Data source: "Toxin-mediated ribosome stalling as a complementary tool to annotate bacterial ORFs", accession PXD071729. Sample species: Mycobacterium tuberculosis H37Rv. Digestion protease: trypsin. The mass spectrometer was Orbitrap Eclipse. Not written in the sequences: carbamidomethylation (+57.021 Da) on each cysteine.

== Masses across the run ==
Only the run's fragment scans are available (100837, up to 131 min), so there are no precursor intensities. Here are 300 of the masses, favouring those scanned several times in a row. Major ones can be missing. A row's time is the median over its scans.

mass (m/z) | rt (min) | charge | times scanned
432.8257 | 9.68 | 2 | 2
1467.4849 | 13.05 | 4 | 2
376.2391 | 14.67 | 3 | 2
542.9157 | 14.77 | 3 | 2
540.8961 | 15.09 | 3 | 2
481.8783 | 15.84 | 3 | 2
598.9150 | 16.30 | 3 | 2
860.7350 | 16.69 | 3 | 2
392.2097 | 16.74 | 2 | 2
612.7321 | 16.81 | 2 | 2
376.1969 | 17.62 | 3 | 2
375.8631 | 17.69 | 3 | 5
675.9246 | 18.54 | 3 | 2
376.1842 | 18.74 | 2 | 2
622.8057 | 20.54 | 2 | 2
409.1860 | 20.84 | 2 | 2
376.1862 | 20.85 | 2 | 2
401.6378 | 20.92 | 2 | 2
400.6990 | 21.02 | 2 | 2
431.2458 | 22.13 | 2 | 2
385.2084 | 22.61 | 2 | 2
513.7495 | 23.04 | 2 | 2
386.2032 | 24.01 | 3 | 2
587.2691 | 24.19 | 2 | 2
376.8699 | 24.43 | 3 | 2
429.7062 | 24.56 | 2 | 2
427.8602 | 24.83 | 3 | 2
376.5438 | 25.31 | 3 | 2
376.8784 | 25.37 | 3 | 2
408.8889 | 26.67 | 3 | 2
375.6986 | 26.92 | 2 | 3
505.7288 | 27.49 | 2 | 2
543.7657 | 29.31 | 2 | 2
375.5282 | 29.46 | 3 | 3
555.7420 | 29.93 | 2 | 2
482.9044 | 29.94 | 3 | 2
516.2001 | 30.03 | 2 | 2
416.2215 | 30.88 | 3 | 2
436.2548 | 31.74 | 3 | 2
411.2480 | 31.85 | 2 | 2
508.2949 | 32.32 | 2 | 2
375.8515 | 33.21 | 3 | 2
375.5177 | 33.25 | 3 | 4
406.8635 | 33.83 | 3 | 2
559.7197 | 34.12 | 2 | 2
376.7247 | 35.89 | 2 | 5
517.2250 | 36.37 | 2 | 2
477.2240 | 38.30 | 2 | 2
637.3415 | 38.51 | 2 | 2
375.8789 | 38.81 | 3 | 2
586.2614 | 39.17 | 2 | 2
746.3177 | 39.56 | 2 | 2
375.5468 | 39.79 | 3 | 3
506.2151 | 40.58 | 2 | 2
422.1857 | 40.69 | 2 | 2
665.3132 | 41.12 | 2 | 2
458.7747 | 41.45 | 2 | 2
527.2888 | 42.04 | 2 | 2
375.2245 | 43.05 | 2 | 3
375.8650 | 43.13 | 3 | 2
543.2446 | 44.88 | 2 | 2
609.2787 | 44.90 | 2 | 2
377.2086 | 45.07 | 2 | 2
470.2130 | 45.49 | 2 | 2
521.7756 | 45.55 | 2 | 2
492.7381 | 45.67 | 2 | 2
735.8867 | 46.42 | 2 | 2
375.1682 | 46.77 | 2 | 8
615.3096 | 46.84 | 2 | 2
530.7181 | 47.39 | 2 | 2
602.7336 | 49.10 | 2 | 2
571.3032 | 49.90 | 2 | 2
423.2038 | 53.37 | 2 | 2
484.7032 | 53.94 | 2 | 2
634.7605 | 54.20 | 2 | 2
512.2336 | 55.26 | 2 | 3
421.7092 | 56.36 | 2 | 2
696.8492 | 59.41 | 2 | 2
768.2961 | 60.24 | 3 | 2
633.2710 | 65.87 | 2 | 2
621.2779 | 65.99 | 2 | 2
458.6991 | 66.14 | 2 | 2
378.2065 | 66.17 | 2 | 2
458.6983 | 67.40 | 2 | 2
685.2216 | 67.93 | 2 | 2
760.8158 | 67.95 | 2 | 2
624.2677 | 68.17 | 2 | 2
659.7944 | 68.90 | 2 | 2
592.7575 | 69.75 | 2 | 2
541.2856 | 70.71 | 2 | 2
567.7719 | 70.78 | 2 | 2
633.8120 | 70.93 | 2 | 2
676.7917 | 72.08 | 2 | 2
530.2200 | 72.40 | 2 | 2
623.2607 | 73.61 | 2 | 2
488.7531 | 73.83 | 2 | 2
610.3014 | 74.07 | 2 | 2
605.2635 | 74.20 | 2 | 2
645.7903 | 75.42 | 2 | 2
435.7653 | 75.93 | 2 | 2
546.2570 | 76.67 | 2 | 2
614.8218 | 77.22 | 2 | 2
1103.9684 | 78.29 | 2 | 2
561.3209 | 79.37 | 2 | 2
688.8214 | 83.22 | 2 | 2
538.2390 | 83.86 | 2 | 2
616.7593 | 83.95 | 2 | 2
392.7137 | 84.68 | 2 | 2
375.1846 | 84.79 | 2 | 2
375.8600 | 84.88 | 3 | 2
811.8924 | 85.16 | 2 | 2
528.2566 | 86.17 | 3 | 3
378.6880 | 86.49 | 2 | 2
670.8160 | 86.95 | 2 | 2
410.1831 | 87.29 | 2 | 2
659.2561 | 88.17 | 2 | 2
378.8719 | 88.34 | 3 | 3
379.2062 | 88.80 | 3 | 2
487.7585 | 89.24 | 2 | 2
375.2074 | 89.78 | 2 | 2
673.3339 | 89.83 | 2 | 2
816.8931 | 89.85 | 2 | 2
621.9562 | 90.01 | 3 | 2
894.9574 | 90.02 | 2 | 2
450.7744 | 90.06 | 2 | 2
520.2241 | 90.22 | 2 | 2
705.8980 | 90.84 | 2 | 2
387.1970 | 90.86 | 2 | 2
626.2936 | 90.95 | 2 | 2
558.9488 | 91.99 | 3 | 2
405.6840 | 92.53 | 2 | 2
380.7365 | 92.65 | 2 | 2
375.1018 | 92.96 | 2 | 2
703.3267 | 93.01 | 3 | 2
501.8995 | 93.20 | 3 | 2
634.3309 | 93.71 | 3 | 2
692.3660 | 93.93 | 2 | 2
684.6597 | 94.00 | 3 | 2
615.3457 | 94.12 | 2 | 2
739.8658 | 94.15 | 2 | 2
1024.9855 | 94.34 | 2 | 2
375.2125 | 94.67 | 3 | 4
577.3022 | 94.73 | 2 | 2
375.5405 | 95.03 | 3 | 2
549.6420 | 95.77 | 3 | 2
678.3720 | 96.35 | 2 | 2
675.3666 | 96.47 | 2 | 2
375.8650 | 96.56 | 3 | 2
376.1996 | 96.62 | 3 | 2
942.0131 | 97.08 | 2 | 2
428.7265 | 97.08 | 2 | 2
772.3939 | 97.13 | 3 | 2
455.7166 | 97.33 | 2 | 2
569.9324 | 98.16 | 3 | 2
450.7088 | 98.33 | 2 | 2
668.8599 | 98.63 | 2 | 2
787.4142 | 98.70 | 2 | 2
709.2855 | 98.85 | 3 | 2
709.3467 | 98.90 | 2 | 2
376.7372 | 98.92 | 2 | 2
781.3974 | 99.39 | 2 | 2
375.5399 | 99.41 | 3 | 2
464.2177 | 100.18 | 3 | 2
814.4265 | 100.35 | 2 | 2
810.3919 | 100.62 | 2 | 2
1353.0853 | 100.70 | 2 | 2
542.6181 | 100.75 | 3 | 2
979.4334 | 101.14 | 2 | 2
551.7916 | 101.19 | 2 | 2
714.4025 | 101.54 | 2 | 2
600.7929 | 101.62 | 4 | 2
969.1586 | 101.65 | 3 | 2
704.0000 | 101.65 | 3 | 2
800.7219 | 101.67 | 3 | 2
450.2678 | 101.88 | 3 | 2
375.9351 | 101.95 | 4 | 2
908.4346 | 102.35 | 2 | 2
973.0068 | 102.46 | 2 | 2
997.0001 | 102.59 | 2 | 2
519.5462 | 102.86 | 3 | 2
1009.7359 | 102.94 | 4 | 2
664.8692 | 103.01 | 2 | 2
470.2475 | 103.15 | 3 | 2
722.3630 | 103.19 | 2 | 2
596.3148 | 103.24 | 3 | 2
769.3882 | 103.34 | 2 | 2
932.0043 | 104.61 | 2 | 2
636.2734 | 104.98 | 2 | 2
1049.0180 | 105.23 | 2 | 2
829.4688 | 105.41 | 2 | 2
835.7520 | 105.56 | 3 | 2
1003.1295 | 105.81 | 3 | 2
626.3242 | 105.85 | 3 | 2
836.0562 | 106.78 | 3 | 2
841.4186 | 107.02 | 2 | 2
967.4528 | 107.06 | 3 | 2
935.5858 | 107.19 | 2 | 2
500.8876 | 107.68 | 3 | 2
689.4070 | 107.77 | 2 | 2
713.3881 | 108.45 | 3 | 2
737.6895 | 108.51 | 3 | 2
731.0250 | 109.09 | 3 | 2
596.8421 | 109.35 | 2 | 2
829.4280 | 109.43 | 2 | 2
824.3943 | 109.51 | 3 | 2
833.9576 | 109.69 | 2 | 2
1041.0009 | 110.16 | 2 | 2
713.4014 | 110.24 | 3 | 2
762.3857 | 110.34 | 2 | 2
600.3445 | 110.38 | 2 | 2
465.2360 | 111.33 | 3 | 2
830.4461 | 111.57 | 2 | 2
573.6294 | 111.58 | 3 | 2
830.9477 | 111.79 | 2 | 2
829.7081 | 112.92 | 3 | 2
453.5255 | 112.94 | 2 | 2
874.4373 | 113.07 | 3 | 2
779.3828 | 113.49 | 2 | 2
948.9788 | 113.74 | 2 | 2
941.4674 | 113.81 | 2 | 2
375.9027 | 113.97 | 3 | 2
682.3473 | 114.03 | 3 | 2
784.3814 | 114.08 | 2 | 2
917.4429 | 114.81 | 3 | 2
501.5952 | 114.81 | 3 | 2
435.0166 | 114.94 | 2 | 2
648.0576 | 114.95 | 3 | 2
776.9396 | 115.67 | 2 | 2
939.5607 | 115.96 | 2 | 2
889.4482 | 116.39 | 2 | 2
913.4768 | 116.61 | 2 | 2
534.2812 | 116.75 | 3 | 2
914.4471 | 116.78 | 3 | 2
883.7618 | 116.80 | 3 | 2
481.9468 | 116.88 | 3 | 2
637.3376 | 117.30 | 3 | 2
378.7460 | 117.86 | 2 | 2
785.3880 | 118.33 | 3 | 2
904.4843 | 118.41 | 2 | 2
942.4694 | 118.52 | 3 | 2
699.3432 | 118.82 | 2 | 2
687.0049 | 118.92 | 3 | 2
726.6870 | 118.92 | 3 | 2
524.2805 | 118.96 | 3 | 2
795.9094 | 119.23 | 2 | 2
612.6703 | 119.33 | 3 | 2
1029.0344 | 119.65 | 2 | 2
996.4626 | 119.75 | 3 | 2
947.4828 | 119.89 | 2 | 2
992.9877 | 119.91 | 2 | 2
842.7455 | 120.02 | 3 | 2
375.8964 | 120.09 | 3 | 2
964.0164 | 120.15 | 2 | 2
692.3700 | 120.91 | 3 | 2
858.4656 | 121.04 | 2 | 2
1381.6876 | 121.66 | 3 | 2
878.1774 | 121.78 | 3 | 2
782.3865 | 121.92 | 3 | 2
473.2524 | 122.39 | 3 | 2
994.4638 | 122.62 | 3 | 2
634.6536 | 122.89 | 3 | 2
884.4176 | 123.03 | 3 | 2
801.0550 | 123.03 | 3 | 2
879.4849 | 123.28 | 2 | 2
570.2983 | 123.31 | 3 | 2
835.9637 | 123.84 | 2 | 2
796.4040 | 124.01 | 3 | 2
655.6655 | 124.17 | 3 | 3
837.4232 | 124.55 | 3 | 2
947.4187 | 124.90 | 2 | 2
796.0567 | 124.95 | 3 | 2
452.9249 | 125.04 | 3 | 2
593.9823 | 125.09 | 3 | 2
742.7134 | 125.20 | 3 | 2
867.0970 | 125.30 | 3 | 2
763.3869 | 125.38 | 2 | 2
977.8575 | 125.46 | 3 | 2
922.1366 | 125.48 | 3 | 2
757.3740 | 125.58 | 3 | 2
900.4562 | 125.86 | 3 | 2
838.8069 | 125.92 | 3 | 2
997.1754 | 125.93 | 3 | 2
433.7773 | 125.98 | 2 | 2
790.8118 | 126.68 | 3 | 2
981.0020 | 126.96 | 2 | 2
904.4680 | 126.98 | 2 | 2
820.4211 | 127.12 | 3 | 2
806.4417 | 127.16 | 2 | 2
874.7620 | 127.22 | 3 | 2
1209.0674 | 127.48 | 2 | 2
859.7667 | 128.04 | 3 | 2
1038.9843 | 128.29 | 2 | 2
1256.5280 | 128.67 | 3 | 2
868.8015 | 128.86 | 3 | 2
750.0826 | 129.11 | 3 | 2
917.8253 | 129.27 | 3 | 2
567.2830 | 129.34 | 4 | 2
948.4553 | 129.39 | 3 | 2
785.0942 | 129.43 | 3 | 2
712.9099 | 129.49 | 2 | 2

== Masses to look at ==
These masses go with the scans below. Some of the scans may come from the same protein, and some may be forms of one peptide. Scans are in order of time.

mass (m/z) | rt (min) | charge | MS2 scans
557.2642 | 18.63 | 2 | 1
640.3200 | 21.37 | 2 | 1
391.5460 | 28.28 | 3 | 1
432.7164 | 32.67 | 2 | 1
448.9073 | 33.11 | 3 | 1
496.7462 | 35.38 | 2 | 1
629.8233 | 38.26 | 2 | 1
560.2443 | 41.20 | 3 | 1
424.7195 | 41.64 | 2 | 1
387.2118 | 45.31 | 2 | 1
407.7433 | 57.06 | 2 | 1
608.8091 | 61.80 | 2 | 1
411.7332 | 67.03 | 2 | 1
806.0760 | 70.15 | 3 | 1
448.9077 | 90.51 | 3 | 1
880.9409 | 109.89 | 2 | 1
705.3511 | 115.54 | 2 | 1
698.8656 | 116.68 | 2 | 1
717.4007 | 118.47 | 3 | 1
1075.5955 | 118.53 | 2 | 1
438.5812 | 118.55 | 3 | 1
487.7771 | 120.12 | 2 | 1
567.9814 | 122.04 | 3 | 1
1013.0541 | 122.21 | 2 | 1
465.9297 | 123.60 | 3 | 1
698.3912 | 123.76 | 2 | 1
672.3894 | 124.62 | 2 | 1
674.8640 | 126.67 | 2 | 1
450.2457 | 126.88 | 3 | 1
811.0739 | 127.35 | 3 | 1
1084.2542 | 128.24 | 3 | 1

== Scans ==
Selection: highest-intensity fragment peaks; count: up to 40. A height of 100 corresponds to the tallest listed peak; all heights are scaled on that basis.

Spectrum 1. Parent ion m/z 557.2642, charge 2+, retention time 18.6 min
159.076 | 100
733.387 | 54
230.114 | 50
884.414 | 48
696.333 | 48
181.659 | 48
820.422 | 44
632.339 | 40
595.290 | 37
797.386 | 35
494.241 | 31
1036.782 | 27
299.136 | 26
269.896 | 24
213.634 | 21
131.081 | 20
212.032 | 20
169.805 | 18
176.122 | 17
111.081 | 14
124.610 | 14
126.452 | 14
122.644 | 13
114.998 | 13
Rank 1: TGASTTTATM(ox)R
How sure: confident
Ions assigned:
- 494.241: y4
- 595.290: y5
- 696.333: y6
- 797.386: y7
- 884.414: y8
- 159.076: b2
- 230.114: b3
- 632.339: y6-CH4SO
- 733.387: y7-CH4SO
- 820.422: y8-CH4SO
- 299.136: b4-H2O
- 131.081: a2

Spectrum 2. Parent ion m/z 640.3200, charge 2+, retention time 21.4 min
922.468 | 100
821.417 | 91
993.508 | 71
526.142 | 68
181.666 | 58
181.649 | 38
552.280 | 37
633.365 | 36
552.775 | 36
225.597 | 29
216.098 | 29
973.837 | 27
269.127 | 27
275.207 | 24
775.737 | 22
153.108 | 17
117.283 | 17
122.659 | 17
Rank 1: ASQATGMATADKK
How sure: probable
Ions assigned:
- 275.207: y2
- 633.365: y6
- 821.417: y8
- 922.468: y9
- 993.508: y10
- 552.280: y11-H2O^2
- 552.775: y11-NH3^2
- 269.127: b3-H2O
- 216.098: int(SQ)

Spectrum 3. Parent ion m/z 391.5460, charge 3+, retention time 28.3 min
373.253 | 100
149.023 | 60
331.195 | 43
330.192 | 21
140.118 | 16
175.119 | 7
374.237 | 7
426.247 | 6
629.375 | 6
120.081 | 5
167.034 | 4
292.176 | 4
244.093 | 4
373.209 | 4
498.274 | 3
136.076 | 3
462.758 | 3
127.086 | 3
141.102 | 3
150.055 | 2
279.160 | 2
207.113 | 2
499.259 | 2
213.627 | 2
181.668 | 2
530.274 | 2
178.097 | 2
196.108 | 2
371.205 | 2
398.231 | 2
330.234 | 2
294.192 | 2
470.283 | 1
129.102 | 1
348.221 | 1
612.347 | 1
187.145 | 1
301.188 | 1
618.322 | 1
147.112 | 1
Rank 1: none found

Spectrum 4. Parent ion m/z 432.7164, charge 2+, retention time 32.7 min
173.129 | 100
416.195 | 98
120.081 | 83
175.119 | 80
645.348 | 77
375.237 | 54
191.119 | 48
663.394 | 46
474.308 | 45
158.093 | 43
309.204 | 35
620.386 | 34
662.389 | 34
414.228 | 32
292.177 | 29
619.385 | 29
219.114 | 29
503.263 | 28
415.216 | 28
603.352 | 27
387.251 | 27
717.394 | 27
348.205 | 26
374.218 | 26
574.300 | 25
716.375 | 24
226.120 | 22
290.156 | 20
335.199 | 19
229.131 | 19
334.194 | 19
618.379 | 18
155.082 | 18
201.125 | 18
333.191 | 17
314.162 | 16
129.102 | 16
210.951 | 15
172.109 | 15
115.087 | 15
Rank 1: M(ox)NEVSIR
How sure: confident
Ions assigned:
- 175.119: y1
- 375.237: y3
- 474.308: y4
- 603.352: y5
- 717.394: y6
- 158.093: y1-NH3
Looks chimeric with: FAAAEAAGR (2+, m/z 432.22): b2 219.114, y4 374.218, y5 503.263, y6 574.300, y8 716.375

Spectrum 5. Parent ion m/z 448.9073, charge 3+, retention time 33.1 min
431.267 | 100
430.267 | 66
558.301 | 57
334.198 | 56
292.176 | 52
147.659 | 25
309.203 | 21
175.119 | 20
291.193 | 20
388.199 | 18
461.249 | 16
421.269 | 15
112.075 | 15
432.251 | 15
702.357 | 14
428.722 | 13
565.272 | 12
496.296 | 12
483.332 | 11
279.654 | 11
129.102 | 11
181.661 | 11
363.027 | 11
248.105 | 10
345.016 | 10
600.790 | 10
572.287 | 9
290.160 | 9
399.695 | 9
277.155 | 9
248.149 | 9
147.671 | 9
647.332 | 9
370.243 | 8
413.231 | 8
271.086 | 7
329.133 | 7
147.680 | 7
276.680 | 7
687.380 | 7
Rank 1: KVAALCGSPSQAR
How sure: confident
Ions assigned:
- 175.119: y1
- 461.249: y4
- 558.301: y5
- 279.654: y5^2
- 702.357: y7
- 370.243: b4
- 483.332: b5

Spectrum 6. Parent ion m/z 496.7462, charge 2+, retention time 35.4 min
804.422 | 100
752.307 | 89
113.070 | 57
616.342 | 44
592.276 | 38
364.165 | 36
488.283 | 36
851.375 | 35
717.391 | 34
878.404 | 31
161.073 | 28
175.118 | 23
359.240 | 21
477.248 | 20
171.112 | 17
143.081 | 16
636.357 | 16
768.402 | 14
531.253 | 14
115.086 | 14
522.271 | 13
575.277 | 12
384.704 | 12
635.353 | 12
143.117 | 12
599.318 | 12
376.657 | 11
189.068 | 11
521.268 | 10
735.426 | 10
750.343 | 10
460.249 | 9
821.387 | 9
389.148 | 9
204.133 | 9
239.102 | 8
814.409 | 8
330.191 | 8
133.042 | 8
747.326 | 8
Rank 1: GMSTQEAIR
How sure: confident
Ions assigned:
- 175.118: y1
- 359.240: y3
- 488.283: y4
- 616.342: y5
- 717.391: y6
- 804.422: y7
- 189.068: b2
- 599.318: y5-NH3
- 161.073: a2
Looks chimeric with: AAVCDICGK (2+, m/z 497.23): b2 143.081, y2 204.133, y3 364.165, y4 477.248, y5 592.276, y6 752.307, y7 851.375

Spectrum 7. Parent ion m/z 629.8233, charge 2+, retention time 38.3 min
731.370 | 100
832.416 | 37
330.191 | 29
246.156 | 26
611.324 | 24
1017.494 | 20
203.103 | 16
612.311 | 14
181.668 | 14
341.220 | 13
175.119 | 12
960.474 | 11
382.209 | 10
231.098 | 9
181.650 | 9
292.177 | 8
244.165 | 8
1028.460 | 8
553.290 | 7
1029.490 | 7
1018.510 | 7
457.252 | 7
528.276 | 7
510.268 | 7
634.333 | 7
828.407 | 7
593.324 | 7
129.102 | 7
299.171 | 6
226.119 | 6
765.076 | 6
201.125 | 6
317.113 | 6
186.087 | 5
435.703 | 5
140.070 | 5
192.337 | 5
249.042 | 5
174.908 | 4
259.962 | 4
Rank 1: AGLGQTPATTDAR
How sure: confident
Ions assigned:
- 175.119: y1
- 246.156: y2
- 731.370: y7
- 832.416: y8
- 960.474: y9
- 1017.494: y10
- 299.171: b4
- 528.276: b6
- 510.268: b6-H2O
- 186.087: int(GQ)
- 203.103: int(TT)

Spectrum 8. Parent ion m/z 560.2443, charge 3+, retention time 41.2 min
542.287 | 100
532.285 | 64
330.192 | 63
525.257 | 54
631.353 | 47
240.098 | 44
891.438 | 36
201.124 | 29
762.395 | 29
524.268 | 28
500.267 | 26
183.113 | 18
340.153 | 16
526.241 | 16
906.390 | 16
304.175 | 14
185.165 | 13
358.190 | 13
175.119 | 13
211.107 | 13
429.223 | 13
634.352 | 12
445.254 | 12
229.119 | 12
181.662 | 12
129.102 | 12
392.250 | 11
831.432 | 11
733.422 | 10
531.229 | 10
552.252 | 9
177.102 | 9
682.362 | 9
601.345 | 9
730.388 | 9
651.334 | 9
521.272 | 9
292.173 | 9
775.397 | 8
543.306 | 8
Rank 1: SDGDDSEAATEQLNAR
How sure: probable
Ions assigned:
- 175.119: y1
- 601.345: y5
- 730.388: y6
- 831.432: y7
- 531.229: y15^3

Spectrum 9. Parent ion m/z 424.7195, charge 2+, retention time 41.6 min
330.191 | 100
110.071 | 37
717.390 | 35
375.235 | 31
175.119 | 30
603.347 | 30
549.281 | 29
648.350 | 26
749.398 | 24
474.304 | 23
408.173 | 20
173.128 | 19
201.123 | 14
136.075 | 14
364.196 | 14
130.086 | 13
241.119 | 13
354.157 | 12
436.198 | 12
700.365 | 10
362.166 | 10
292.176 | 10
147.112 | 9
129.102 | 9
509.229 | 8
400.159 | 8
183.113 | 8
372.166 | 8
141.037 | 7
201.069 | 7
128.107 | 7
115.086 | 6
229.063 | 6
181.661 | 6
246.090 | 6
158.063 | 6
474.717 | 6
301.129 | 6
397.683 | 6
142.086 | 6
Compared with scan 4, this peptide measures about 15.99 Da lighter. The peaks in common include that scan's y1, y3, y4, y5 and y6.
Rank 1: MNEVSIR
How sure: confident
Ions assigned:
- 175.119: y1
- 375.235: y3
- 474.304: y4
- 603.347: y5
- 717.390: y6
- 246.090: b2
- 700.365: y6-NH3
- 229.063: b2-NH3

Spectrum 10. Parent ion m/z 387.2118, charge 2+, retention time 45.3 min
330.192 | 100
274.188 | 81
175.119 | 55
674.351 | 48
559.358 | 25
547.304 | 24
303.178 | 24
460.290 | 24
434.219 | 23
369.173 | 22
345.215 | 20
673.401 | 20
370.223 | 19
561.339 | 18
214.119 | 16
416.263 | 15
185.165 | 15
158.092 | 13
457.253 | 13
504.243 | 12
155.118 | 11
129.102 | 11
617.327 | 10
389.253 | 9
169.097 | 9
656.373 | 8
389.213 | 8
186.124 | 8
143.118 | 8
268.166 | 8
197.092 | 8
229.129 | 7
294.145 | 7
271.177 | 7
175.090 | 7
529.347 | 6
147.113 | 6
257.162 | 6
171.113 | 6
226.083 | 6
Rank 1: VGLDDVR
How sure: probable
Ions assigned:
- 175.119: y1
- 274.188: y2
- 389.213: y3
- 504.243: y4
- 617.327: y5
- 674.351: y6
- 158.092: y1-NH3
- 257.162: y2-NH3
- 129.102: a2
Looks chimeric with: VNVATLR (2+, m/z 386.74): b2 214.119, y3 389.253, y4 460.290, y5 559.358, y6 673.401

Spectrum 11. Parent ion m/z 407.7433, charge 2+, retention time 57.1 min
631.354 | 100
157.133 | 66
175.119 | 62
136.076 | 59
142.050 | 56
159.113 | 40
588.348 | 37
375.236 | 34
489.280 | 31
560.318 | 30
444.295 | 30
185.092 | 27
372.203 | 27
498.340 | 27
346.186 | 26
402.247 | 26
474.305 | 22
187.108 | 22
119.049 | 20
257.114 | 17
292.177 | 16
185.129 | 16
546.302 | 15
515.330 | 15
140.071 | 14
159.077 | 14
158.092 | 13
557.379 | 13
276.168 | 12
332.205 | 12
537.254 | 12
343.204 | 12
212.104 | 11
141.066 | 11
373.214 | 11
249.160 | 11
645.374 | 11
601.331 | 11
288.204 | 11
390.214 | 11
Rank 1: AGELGVLR
How sure: probable
Ions assigned:
- 175.119: y1
- 288.204: y2
- 444.295: y4
- 557.379: y5
- 158.092: y1-NH3

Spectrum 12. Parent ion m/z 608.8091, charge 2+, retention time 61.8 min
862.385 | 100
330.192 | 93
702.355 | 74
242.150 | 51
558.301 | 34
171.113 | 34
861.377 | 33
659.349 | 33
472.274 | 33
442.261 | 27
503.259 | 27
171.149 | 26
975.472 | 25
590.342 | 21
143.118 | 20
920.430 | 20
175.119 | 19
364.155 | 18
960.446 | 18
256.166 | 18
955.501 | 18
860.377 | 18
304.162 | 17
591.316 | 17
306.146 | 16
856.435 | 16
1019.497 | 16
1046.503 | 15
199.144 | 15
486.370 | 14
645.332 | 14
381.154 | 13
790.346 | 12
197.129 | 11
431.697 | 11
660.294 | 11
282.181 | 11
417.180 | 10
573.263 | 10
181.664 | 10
Compared with scan 5, the neutral mass is about 128.10 Da lighter. Shared peaks include scan 5's y1, y5 and y7. Shifted by that mass: scan 5's b4 to 242.150 (b3 here).
Rank 1: VAALCGSPSQAR
How sure: confident
Ions assigned:
- 175.119: y1
- 558.301: y5
- 645.332: y6
- 702.355: y7
- 862.385: y8
- 431.697: y8^2
- 975.472: y9
- 1046.503: y10
- 171.113: b2
- 242.150: b3
- 143.118: a2
Looks chimeric with: VGVVAESGPDER (2+, m/z 607.80): b3 256.166, y2 304.162, y5 573.263, y6 660.294, y8 860.377

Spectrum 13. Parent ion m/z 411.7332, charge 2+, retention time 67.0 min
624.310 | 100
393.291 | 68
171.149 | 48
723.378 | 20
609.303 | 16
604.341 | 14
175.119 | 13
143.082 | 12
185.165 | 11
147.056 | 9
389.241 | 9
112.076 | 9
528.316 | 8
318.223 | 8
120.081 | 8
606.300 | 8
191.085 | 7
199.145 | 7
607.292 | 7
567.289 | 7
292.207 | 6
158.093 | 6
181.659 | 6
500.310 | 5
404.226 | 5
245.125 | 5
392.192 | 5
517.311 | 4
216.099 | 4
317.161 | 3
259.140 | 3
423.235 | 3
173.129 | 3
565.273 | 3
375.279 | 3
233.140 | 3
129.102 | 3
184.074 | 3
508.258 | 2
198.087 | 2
Rank 1: LVTTMTR selected as M+1
How sure: unlikely
Runners-up: ISRGSFR [unlikely]; LSRGSFR [unlikely]
Ions assigned (best match):
- 175.119: y1
- 508.258: y4
- 609.303: y5
- 158.093: y1-NH3
- 259.140: y2-NH3
- 185.165: a2

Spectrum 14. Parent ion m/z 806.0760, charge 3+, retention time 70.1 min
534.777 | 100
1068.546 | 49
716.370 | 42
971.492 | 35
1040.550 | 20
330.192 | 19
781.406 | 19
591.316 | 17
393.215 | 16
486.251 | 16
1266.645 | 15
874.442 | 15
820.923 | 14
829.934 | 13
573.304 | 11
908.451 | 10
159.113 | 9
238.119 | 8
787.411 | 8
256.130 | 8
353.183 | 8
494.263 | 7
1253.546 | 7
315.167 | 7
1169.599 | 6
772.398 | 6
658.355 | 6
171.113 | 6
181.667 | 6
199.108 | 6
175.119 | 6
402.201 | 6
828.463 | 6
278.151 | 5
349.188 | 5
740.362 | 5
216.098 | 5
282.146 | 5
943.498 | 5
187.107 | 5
Rank 1: SVQSPASTPPPTPTPPSAPSAGQTR
How sure: confident
Ions assigned:
- 175.119: y1
- 716.370: y7
- 787.411: y8
- 874.442: y9
- 971.492: y10
- 486.251: y10^2
- 1068.546: y11
- 534.777: y11^2
- 1169.599: y12
- 1266.645: y13
- 781.406: y16^2
- 829.934: y17^2
- 187.107: b2
- 315.167: b3
- 402.201: b4
- 772.398: y16-H2O^2
- 820.923: y17-H2O^2
- 740.362: b8-H2O
- 159.113: a2
- 171.113: int(TP-CO)
- 199.108: int(TP)
- 216.098: int(QS)
- 238.119: int(SPA-H2O)
- 256.130: int(SPA)
- 282.146: int(PPS)
- 353.183: int(PPSA)
- 393.215: int(TPPP)
- 494.263: int(PPTPT)
- 591.316: int(PPPTPT)

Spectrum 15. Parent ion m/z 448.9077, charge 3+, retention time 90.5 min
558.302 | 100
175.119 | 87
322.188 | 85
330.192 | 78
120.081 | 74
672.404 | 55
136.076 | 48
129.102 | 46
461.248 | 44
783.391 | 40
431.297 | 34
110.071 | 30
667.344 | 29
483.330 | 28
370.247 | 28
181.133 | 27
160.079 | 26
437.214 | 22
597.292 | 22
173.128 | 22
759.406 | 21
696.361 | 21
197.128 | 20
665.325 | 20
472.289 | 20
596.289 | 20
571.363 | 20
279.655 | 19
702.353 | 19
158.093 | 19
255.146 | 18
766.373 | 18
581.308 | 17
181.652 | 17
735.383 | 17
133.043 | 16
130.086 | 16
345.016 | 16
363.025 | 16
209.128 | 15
The same precursor as scan 5, but 57 min later. Shared peaks include that scan's b4, b5, y1, y4, y5, y5^2 and y7.
Rank 1: KVAALCGSPSQAR
How sure: confident
Ions assigned:
- 175.119: y1
- 461.248: y4
- 558.302: y5
- 279.655: y5^2
- 702.353: y7
- 370.247: b4
- 483.330: b5
- 322.188: b6^2
- 158.093: y1-NH3
- 133.043: immonium C(cam)

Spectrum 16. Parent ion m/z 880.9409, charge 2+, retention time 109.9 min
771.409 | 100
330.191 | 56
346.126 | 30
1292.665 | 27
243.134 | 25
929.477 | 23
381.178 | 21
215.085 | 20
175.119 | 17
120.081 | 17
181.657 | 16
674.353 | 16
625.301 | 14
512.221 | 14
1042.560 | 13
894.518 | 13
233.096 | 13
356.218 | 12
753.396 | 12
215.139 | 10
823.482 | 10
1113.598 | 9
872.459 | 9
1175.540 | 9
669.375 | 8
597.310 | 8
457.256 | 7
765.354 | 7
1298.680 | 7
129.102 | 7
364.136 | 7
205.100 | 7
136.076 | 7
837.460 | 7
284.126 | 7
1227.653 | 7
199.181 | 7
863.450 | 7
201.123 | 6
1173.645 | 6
Rank 1: MTMVANALGTPPADMIK
How sure: confident
Ions assigned:
- 674.353: y6
- 771.409: y7
- 872.459: y8
- 929.477: y9
- 1042.560: y10
- 1113.598: y11
- 1227.653: y12
- 1298.680: y13
- 233.096: b2
- 364.136: b3
- 129.102: y1-H2O
- 753.396: y7-H2O
- 215.085: b2-H2O
- 346.126: b3-H2O
- 205.100: a2
- 284.126: int(PAD)
- 381.178: int(PPAD)
- 512.221: int(PPADM)
- 625.301: int(PPADMI)

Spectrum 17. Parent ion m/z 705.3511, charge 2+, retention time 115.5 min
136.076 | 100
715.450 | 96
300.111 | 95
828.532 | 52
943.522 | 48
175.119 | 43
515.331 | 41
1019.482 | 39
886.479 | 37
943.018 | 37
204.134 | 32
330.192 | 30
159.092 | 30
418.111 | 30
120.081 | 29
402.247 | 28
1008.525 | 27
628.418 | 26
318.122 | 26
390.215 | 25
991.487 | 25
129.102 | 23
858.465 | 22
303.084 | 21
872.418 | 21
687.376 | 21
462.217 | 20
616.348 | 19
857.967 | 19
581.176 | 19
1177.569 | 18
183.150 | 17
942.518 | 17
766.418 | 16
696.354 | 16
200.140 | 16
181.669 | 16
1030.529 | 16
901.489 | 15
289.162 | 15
Rank 1: TREEVEAGFWGK selected as M+1
How sure: possible
Ions assigned:
- 204.134: y2
- 390.215: y3
- 872.418: b8
- 1019.482: b9
- 129.102: y1-H2O
- 991.487: a9
- 120.081: immonium F
- 159.092: immonium W

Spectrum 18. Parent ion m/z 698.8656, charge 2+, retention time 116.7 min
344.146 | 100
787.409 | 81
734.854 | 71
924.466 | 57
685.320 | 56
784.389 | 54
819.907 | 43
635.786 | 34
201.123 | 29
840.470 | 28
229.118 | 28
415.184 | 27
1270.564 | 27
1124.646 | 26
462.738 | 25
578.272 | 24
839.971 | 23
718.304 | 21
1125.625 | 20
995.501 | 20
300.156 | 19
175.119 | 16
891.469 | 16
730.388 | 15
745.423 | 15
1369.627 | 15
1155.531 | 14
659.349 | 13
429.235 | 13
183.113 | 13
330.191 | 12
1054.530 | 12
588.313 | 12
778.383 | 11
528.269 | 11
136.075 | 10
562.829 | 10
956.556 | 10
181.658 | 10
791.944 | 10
Rank 1: ISAAYLNW(kyn)LADR
How sure: unlikely
Ions assigned:
- 175.119: y1
- 778.383: y6
- 891.469: y7
- 1054.530: y8
- 201.123: b2
- 183.113: b2-H2O
- 136.075: immonium Y

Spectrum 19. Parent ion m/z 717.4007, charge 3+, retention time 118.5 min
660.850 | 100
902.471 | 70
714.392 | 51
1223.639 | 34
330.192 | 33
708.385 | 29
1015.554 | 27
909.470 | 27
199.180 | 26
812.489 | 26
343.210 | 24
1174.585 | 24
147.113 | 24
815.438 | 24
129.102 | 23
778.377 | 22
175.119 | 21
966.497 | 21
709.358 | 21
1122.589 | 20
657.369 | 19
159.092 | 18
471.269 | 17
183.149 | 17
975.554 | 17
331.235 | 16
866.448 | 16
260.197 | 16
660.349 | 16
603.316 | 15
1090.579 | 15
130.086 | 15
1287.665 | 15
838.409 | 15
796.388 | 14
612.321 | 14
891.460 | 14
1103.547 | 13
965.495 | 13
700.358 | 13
Rank 1: IIPASAGPLDSLISTGSVQPAR
How sure: probable
Ions assigned:
- 175.119: y1
- 343.210: y3
- 471.269: y4
- 657.369: y6
- 714.392: y7
- 815.438: y8
- 902.471: y9
- 1015.554: y10
- 199.180: a2

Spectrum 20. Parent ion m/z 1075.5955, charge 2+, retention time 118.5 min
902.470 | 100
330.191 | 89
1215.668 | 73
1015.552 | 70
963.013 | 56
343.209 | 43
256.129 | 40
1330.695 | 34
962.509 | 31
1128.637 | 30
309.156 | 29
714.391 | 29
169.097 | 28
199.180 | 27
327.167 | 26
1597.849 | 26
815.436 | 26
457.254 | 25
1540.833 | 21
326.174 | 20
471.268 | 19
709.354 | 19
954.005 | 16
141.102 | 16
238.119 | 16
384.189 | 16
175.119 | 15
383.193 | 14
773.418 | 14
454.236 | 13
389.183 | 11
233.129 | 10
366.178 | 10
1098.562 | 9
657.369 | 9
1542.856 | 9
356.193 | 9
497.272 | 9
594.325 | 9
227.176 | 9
The same neutral mass as scan 19, at another charge and at about the same time. Shared peaks include scan 19's y1, y3, y4, y6, y7, y8, y9 and y10.
Rank 1: IIPASAGPLDSLISTGSVQPAR
How sure: confident
Ions assigned:
- 175.119: y1
- 343.209: y3
- 471.268: y4
- 657.369: y6
- 714.391: y7
- 815.436: y8
- 902.470: y9
- 1015.552: y10
- 1128.637: y11
- 1215.668: y12
- 1330.695: y13
- 1540.833: y15
- 1597.849: y16
- 962.509: y20^2
- 227.176: b2
- 454.236: y4-NH3
- 954.005: y20-NH3^2
- 199.180: a2
- 141.102: int(PA-CO)
- 169.097: int(PA)
- 238.119: int(PAS-H2O)
- 256.129: int(PAS)
- 326.174: int(PLD)
- 327.167: int(PASA)
- 383.193: int(GPLD)
- 384.189: int(PASAG)
- 963.013: y20^2 iso1

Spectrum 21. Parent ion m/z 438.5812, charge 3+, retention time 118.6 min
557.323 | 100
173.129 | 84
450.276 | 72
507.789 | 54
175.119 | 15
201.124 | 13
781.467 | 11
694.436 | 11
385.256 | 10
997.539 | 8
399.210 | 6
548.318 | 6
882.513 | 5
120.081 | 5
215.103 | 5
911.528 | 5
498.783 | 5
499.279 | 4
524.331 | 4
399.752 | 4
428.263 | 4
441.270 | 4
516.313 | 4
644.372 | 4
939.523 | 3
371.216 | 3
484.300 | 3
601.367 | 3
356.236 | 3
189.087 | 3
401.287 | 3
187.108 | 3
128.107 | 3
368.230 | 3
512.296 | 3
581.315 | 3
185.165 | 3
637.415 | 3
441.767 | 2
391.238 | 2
Rank 1: RGGGALSAQDLLR
How sure: probable
Ions assigned:
- 175.119: y1
- 401.287: y3
- 516.313: y4
- 644.372: y5
- 399.210: b5
- 512.296: b6
- 581.315: b7-H2O
- 371.216: a5
- 484.300: a6

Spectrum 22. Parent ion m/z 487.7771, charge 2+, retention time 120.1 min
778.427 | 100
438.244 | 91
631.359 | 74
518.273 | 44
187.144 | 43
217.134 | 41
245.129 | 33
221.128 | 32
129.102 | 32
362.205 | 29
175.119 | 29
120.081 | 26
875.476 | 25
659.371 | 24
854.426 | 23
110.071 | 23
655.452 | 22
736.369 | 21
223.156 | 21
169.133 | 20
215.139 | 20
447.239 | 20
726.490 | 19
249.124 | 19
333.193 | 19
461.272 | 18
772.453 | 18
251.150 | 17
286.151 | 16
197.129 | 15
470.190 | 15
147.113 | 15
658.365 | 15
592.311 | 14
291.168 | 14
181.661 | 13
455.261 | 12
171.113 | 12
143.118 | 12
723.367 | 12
Rank 1: VPFLANWK
How sure: confident
Ions assigned:
- 147.113: y1
- 333.193: y2
- 447.239: y3
- 518.273: y4
- 631.359: y5
- 778.427: y6
- 875.476: y7
- 438.244: y7^2
- 197.129: b2
- 129.102: y1-H2O
- 169.133: a2
- 217.134: int(PF-CO)
- 245.129: int(PF)
- 120.081: immonium F
Looks chimeric with: TIVALDLGSMVAGSK (3+, m/z 487.94): b2 215.139, y3 291.168, y4 362.205, y5 461.272, y6 592.311, y8 736.369

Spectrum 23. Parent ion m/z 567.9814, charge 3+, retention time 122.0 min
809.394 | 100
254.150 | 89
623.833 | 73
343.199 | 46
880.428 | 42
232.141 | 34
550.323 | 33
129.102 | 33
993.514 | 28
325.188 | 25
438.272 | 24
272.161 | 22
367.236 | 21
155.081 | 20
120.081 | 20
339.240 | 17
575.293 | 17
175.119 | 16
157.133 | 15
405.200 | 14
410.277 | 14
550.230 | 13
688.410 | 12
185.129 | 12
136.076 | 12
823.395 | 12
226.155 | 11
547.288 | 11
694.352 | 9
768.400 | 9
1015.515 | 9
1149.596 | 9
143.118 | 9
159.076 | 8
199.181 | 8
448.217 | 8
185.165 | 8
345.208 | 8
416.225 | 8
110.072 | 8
Rank 1: ASIAIPGVIAPHEVDGR
How sure: confident
Ions assigned:
- 175.119: y1
- 232.141: y2
- 809.394: y7
- 405.200: y7^2
- 880.428: y8
- 993.514: y9
- 1149.596: y11
- 623.833: y12^2
- 159.076: b2
- 272.161: b3
- 343.199: b4
- 254.150: b3-H2O
- 325.188: b4-H2O
- 438.272: b5-H2O
- 155.081: int(PG)
- 157.133: int(IA-CO)
- 185.129: int(IA)
- 367.236: int(IPGV)
- 110.072: immonium H

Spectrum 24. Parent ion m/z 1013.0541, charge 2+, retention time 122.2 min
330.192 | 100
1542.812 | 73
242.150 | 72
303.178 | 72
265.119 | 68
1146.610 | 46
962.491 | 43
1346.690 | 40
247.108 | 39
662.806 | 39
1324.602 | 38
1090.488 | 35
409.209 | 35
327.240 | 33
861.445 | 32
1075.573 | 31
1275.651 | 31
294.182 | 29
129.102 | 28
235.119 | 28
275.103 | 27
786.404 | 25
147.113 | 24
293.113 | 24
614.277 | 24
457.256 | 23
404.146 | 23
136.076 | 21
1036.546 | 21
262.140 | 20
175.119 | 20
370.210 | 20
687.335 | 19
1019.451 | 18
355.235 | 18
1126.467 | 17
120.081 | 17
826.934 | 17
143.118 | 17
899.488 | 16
Rank 1: LAGLQPVAEALTGTIATDQR
How sure: confident
Ions assigned:
- 175.119: y1
- 303.178: y2
- 861.445: y8
- 962.491: y9
- 1075.573: y10
- 1146.610: y11
- 1275.651: y12
- 1346.690: y13
- 1542.812: y15
- 242.150: b3
- 355.235: b4
- 786.404: y7-H2O
- 826.934: y16-H2O^2
- 327.240: a4
- 370.210: int(AGLQ)
Looks chimeric with: SDSGEGVDELHIVYTEFK (2+, m/z 1012.98): y1 147.113, y2 294.182, y5 687.335, y7 899.488, y8 1036.546, b11 1126.467

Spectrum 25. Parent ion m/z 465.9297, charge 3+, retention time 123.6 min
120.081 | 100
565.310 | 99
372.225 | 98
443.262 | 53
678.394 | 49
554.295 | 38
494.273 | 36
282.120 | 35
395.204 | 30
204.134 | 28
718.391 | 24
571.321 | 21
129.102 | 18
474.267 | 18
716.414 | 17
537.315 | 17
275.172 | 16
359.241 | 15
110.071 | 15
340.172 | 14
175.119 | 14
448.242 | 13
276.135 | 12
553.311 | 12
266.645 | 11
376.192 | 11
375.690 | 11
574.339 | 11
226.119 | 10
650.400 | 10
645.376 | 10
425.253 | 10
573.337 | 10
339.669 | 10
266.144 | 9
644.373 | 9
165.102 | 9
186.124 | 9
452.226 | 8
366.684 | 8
Rank 1: SGHIVAIFQAPAGK
How sure: confident
Ions assigned:
- 204.134: y2
- 275.172: y3
- 372.225: y4
- 443.262: y5
- 571.321: y6
- 718.391: y7
- 282.120: b3
- 395.204: b4
- 494.273: b5
- 565.310: b6
- 678.394: b7
- 129.102: y1-H2O
- 186.124: y2-H2O
- 554.295: y6-NH3
- 537.315: a6
- 650.400: a7
- 226.119: int(PAG)
- 276.135: int(FQ)
- 110.071: immonium H
- 120.081: immonium F
Looks chimeric with: RPGHTEAAVDLAR (3+, m/z 464.92): y1 175.119, y3 359.241, b4 448.242, y4 474.267, y5 573.337, y6 644.373

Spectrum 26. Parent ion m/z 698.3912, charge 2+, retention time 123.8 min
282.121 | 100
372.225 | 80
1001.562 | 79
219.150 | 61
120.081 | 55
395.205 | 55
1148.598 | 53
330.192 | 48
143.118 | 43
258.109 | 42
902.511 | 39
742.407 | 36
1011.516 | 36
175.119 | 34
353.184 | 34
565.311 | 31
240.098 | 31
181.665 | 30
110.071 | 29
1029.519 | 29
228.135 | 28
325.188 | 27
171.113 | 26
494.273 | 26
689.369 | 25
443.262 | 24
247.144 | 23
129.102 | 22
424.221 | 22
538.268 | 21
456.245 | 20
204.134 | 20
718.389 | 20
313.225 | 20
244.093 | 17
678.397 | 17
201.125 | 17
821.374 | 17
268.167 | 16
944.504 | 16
The same neutral mass as scan 25, at another charge and at about the same time. The peaks in common include that scan's b4, b5, b6, b7, y2, y4, y5 and y7.
Rank 1: SGHIVAIFQAPAGK
How sure: confident
Ions assigned:
- 204.134: y2
- 372.225: y4
- 443.262: y5
- 718.389: y7
- 902.511: y9
- 282.121: b3
- 395.205: b4
- 494.273: b5
- 565.311: b6
- 678.397: b7
- 129.102: y1-H2O
- 143.118: int(VA-CO)
- 171.113: int(VA)
- 110.071: immonium H
- 120.081: immonium F

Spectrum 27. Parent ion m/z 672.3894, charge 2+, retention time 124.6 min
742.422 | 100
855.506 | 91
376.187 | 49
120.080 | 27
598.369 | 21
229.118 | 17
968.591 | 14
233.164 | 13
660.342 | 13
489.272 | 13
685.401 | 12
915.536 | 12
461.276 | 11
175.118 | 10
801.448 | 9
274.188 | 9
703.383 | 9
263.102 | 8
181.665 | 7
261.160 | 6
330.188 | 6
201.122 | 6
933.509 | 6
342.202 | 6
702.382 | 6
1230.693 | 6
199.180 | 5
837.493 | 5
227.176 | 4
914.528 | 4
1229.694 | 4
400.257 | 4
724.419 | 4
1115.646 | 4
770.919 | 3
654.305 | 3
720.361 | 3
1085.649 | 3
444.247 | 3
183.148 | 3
Rank 1: IDFILGSPALAAR
How sure: confident
Ions assigned:
- 175.118: y1
- 598.369: y6
- 685.401: y7
- 742.422: y8
- 855.506: y9
- 968.591: y10
- 1230.693: y12
- 229.118: b2
- 376.187: b3
- 489.272: b4
- 837.493: y9-H2O
- 201.122: a2
- 461.276: a4
- 199.180: int(IL-CO)
- 227.176: int(IL)
- 233.164: int(FI-CO)
- 261.160: int(FI)
- 263.102: int(DF)
- 120.080: immonium F

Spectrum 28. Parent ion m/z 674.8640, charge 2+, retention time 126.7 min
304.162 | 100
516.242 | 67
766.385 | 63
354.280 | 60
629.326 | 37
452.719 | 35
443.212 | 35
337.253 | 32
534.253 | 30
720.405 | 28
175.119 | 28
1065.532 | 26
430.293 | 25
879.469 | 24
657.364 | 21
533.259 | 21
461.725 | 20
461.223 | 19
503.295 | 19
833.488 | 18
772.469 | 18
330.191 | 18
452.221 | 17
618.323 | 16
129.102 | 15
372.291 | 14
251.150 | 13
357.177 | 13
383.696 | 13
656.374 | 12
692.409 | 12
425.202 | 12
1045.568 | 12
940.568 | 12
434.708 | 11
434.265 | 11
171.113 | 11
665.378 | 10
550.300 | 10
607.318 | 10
Rank 1: IGLGEIHLPDER
How sure: confident
Ions assigned:
- 175.119: y1
- 304.162: y2
- 516.242: y4
- 629.326: y5
- 766.385: y6
- 383.696: y6^2
- 879.469: y7
- 1065.532: y9
- 618.323: y11^2
- 171.113: b2
- 720.405: b7
- 833.488: b8
- 1045.568: b10
- 692.409: a7
- 251.150: int(IH)
- 357.177: int(GLGE)

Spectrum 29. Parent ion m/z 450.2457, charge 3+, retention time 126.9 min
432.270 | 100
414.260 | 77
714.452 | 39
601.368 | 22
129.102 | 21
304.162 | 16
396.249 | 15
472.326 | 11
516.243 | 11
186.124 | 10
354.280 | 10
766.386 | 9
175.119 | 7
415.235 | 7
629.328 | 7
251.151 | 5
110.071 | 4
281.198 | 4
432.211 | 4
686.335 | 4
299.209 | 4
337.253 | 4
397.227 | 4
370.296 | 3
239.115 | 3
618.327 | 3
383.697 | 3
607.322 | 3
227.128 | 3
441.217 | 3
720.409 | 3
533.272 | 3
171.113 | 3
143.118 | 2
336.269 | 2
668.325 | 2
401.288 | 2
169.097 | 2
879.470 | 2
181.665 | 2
The same neutral mass as scan 28, in a different charge state and at about the same time. Recurring here: that scan's y1, y2, y4, y5, y6, y6^2, y7 and y11^2.
Rank 1: IGLGEIHLPDER
How sure: confident
Ions assigned:
- 175.119: y1
- 304.162: y2
- 516.243: y4
- 629.328: y5
- 766.386: y6
- 383.697: y6^2
- 879.470: y7
- 533.272: y9^2
- 618.327: y11^2
- 171.113: b2
- 720.409: b7
- 143.118: a2
- 110.071: immonium H
Looks chimeric with: GKLEALLR (2+, m/z 450.29): b2 186.124, b3 299.209, y3 401.288, y4 472.326, y5 601.368, y6 714.452

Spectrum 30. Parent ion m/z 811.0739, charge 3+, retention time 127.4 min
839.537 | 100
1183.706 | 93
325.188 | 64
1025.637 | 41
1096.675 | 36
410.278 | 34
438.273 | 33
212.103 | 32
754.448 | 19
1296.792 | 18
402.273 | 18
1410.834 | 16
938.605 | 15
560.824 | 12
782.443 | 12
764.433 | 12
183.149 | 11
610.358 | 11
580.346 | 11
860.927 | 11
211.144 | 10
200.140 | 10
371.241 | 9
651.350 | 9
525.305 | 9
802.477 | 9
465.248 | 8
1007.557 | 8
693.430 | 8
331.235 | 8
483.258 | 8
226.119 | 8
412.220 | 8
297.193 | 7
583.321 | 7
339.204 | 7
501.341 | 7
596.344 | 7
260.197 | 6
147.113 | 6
Rank 1: YTFVSIPLKGDDDDTILNNYK
How sure: probable
Ions assigned:
- 147.113: y1
- 651.350: y5
- 764.433: y6
- 860.927: y15^2
- 525.305: b9^2
Looks chimeric with: LPNISASVPQLVAAIK (2+, m/z 810.99): b2 211.144, y2 260.197, b3 325.188, y3 331.235, y4 402.273, b4 438.273, y5 501.341, b6 596.344, b8 782.443, y8 839.537, y9 938.605, b10 1007.557, y10 1025.637, y11 1096.675, y12 1183.706, y13 1296.792, y14 1410.834

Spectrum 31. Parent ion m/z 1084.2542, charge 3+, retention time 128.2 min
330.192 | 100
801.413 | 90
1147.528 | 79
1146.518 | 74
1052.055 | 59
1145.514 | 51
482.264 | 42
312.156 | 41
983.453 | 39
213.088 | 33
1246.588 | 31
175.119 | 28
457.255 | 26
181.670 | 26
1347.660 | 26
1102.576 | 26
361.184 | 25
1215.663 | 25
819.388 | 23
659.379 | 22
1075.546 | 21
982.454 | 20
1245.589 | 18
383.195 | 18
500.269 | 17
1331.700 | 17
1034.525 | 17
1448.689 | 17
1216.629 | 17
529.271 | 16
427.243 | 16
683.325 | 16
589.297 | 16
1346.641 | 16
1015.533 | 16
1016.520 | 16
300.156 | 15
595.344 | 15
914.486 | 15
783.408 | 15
Rank 1: ALDISIPCSAIATLPANGGLVLSTLPAGGVDTGK selected as M+1
How sure: possible
Ions assigned:
- 801.413: y9
- 914.486: y10
- 1015.533: y11
- 1102.576: y12
- 1215.663: y13
- 300.156: b3
- 500.269: b5
- 783.408: y9-H2O
- 482.264: b5-H2O
- 595.344: b6-H2O

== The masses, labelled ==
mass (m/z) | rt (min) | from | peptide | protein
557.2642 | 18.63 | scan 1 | TGASTTTATM(ox)R | argD
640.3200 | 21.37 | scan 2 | ASQATGMATADKK | mmpL3
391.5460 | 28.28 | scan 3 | unknown | -
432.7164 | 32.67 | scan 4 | M(ox)NEVSIR | vapB35
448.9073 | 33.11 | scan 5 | KVAALCGSPSQAR | Uncharacterized protein (O07738)
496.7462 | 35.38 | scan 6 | GMSTQEAIR | mmpL3
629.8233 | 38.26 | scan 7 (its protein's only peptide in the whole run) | AGLGQTPATTDAR | arfA (rests on one peptide)
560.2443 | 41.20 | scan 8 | SDGDDSEAATEQLNAR | mmpL3
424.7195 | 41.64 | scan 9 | MNEVSIR | vapB35
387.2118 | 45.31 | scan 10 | VGLDDVR | xthA
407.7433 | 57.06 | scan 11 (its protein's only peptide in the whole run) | AGELGVLR | Rv1501 (rests on one peptide)
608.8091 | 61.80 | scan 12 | VAALCGSPSQAR | Uncharacterized protein (O07738)
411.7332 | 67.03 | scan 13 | LVTTMTR selected as M+1 (only a guess) | pks13, if the peptide is right
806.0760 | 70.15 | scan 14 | SVQSPASTPPPTPTPPSAPSAGQTR | mmpL3
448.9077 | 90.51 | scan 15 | KVAALCGSPSQAR | Uncharacterized protein (O07738)
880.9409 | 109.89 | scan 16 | MTMVANALGTPPADMIK | Uncharacterized protein (O07738)
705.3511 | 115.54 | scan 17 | TREEVEAGFWGK selected as M+1 (only a guess) | mmpL3, if the peptide is right
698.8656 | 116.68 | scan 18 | ISAAYLNW(kyn)LADR (only a guess) | mmpL3, if the peptide is right
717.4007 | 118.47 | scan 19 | IIPASAGPLDSLISTGSVQPAR | vapB35
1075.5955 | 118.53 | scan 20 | IIPASAGPLDSLISTGSVQPAR | vapB35
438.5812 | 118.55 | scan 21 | RGGGALSAQDLLR | mmpL3
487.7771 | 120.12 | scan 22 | VPFLANWK | mmpL3
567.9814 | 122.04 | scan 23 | ASIAIPGVIAPHEVDGR | Rv1063c
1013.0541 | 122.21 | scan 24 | LAGLQPVAEALTGTIATDQR | mmpL3
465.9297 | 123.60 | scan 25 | SGHIVAIFQAPAGK | mmpL3
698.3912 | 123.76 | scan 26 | SGHIVAIFQAPAGK | mmpL3
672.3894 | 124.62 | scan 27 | IDFILGSPALAAR | xthA
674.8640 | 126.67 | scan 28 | IGLGEIHLPDER | mmpL3
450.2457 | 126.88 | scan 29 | IGLGEIHLPDER | mmpL3
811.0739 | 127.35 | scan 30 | YTFVSIPLKGDDDDTILNNYK | mmpL3
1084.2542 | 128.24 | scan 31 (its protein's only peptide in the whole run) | ALDISIPCSAIATLPANGGLVLSTLPAGGVDTGK selected as M+1 (uncertain) | embA, if the peptide is right (rests on one peptide)

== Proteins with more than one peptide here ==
- Scans 2, 6, 8, 14, 21, 22, 24, 25, 26, 28, 29 and 30: 10 peptides of Trehalose monomycolate exporter MmpL3 (mmpL3, P9WJV5). These scans cover residues 66-79, 114-147, 163-182, 351-358, 656-664, 744-755, 849-873, 901-916 and 927-939 of its 944 residues. Scans 17 and 18 may belong here too.
- Scans 4, 9, 19 and 20: 2 peptides of Antitoxin VapB35 (vapB35, P9WF17). These scans cover residues 1-7 and 38-59 of its 90 residues.
- Scans 5, 12, 15 and 16: 3 peptides of Uncharacterized protein (Rv1894c, O07738). These scans cover residues 143-159 and 167-179 of its 376 residues.
- Scans 10 and 27: 2 peptides of Probable exodeoxyribonuclease III protein XthA (Exonuclease III) (EXO III) (AP endonuclease VI) (xthA, P96273). These scans cover residues 94-100 and 250-262 of its 291 residues.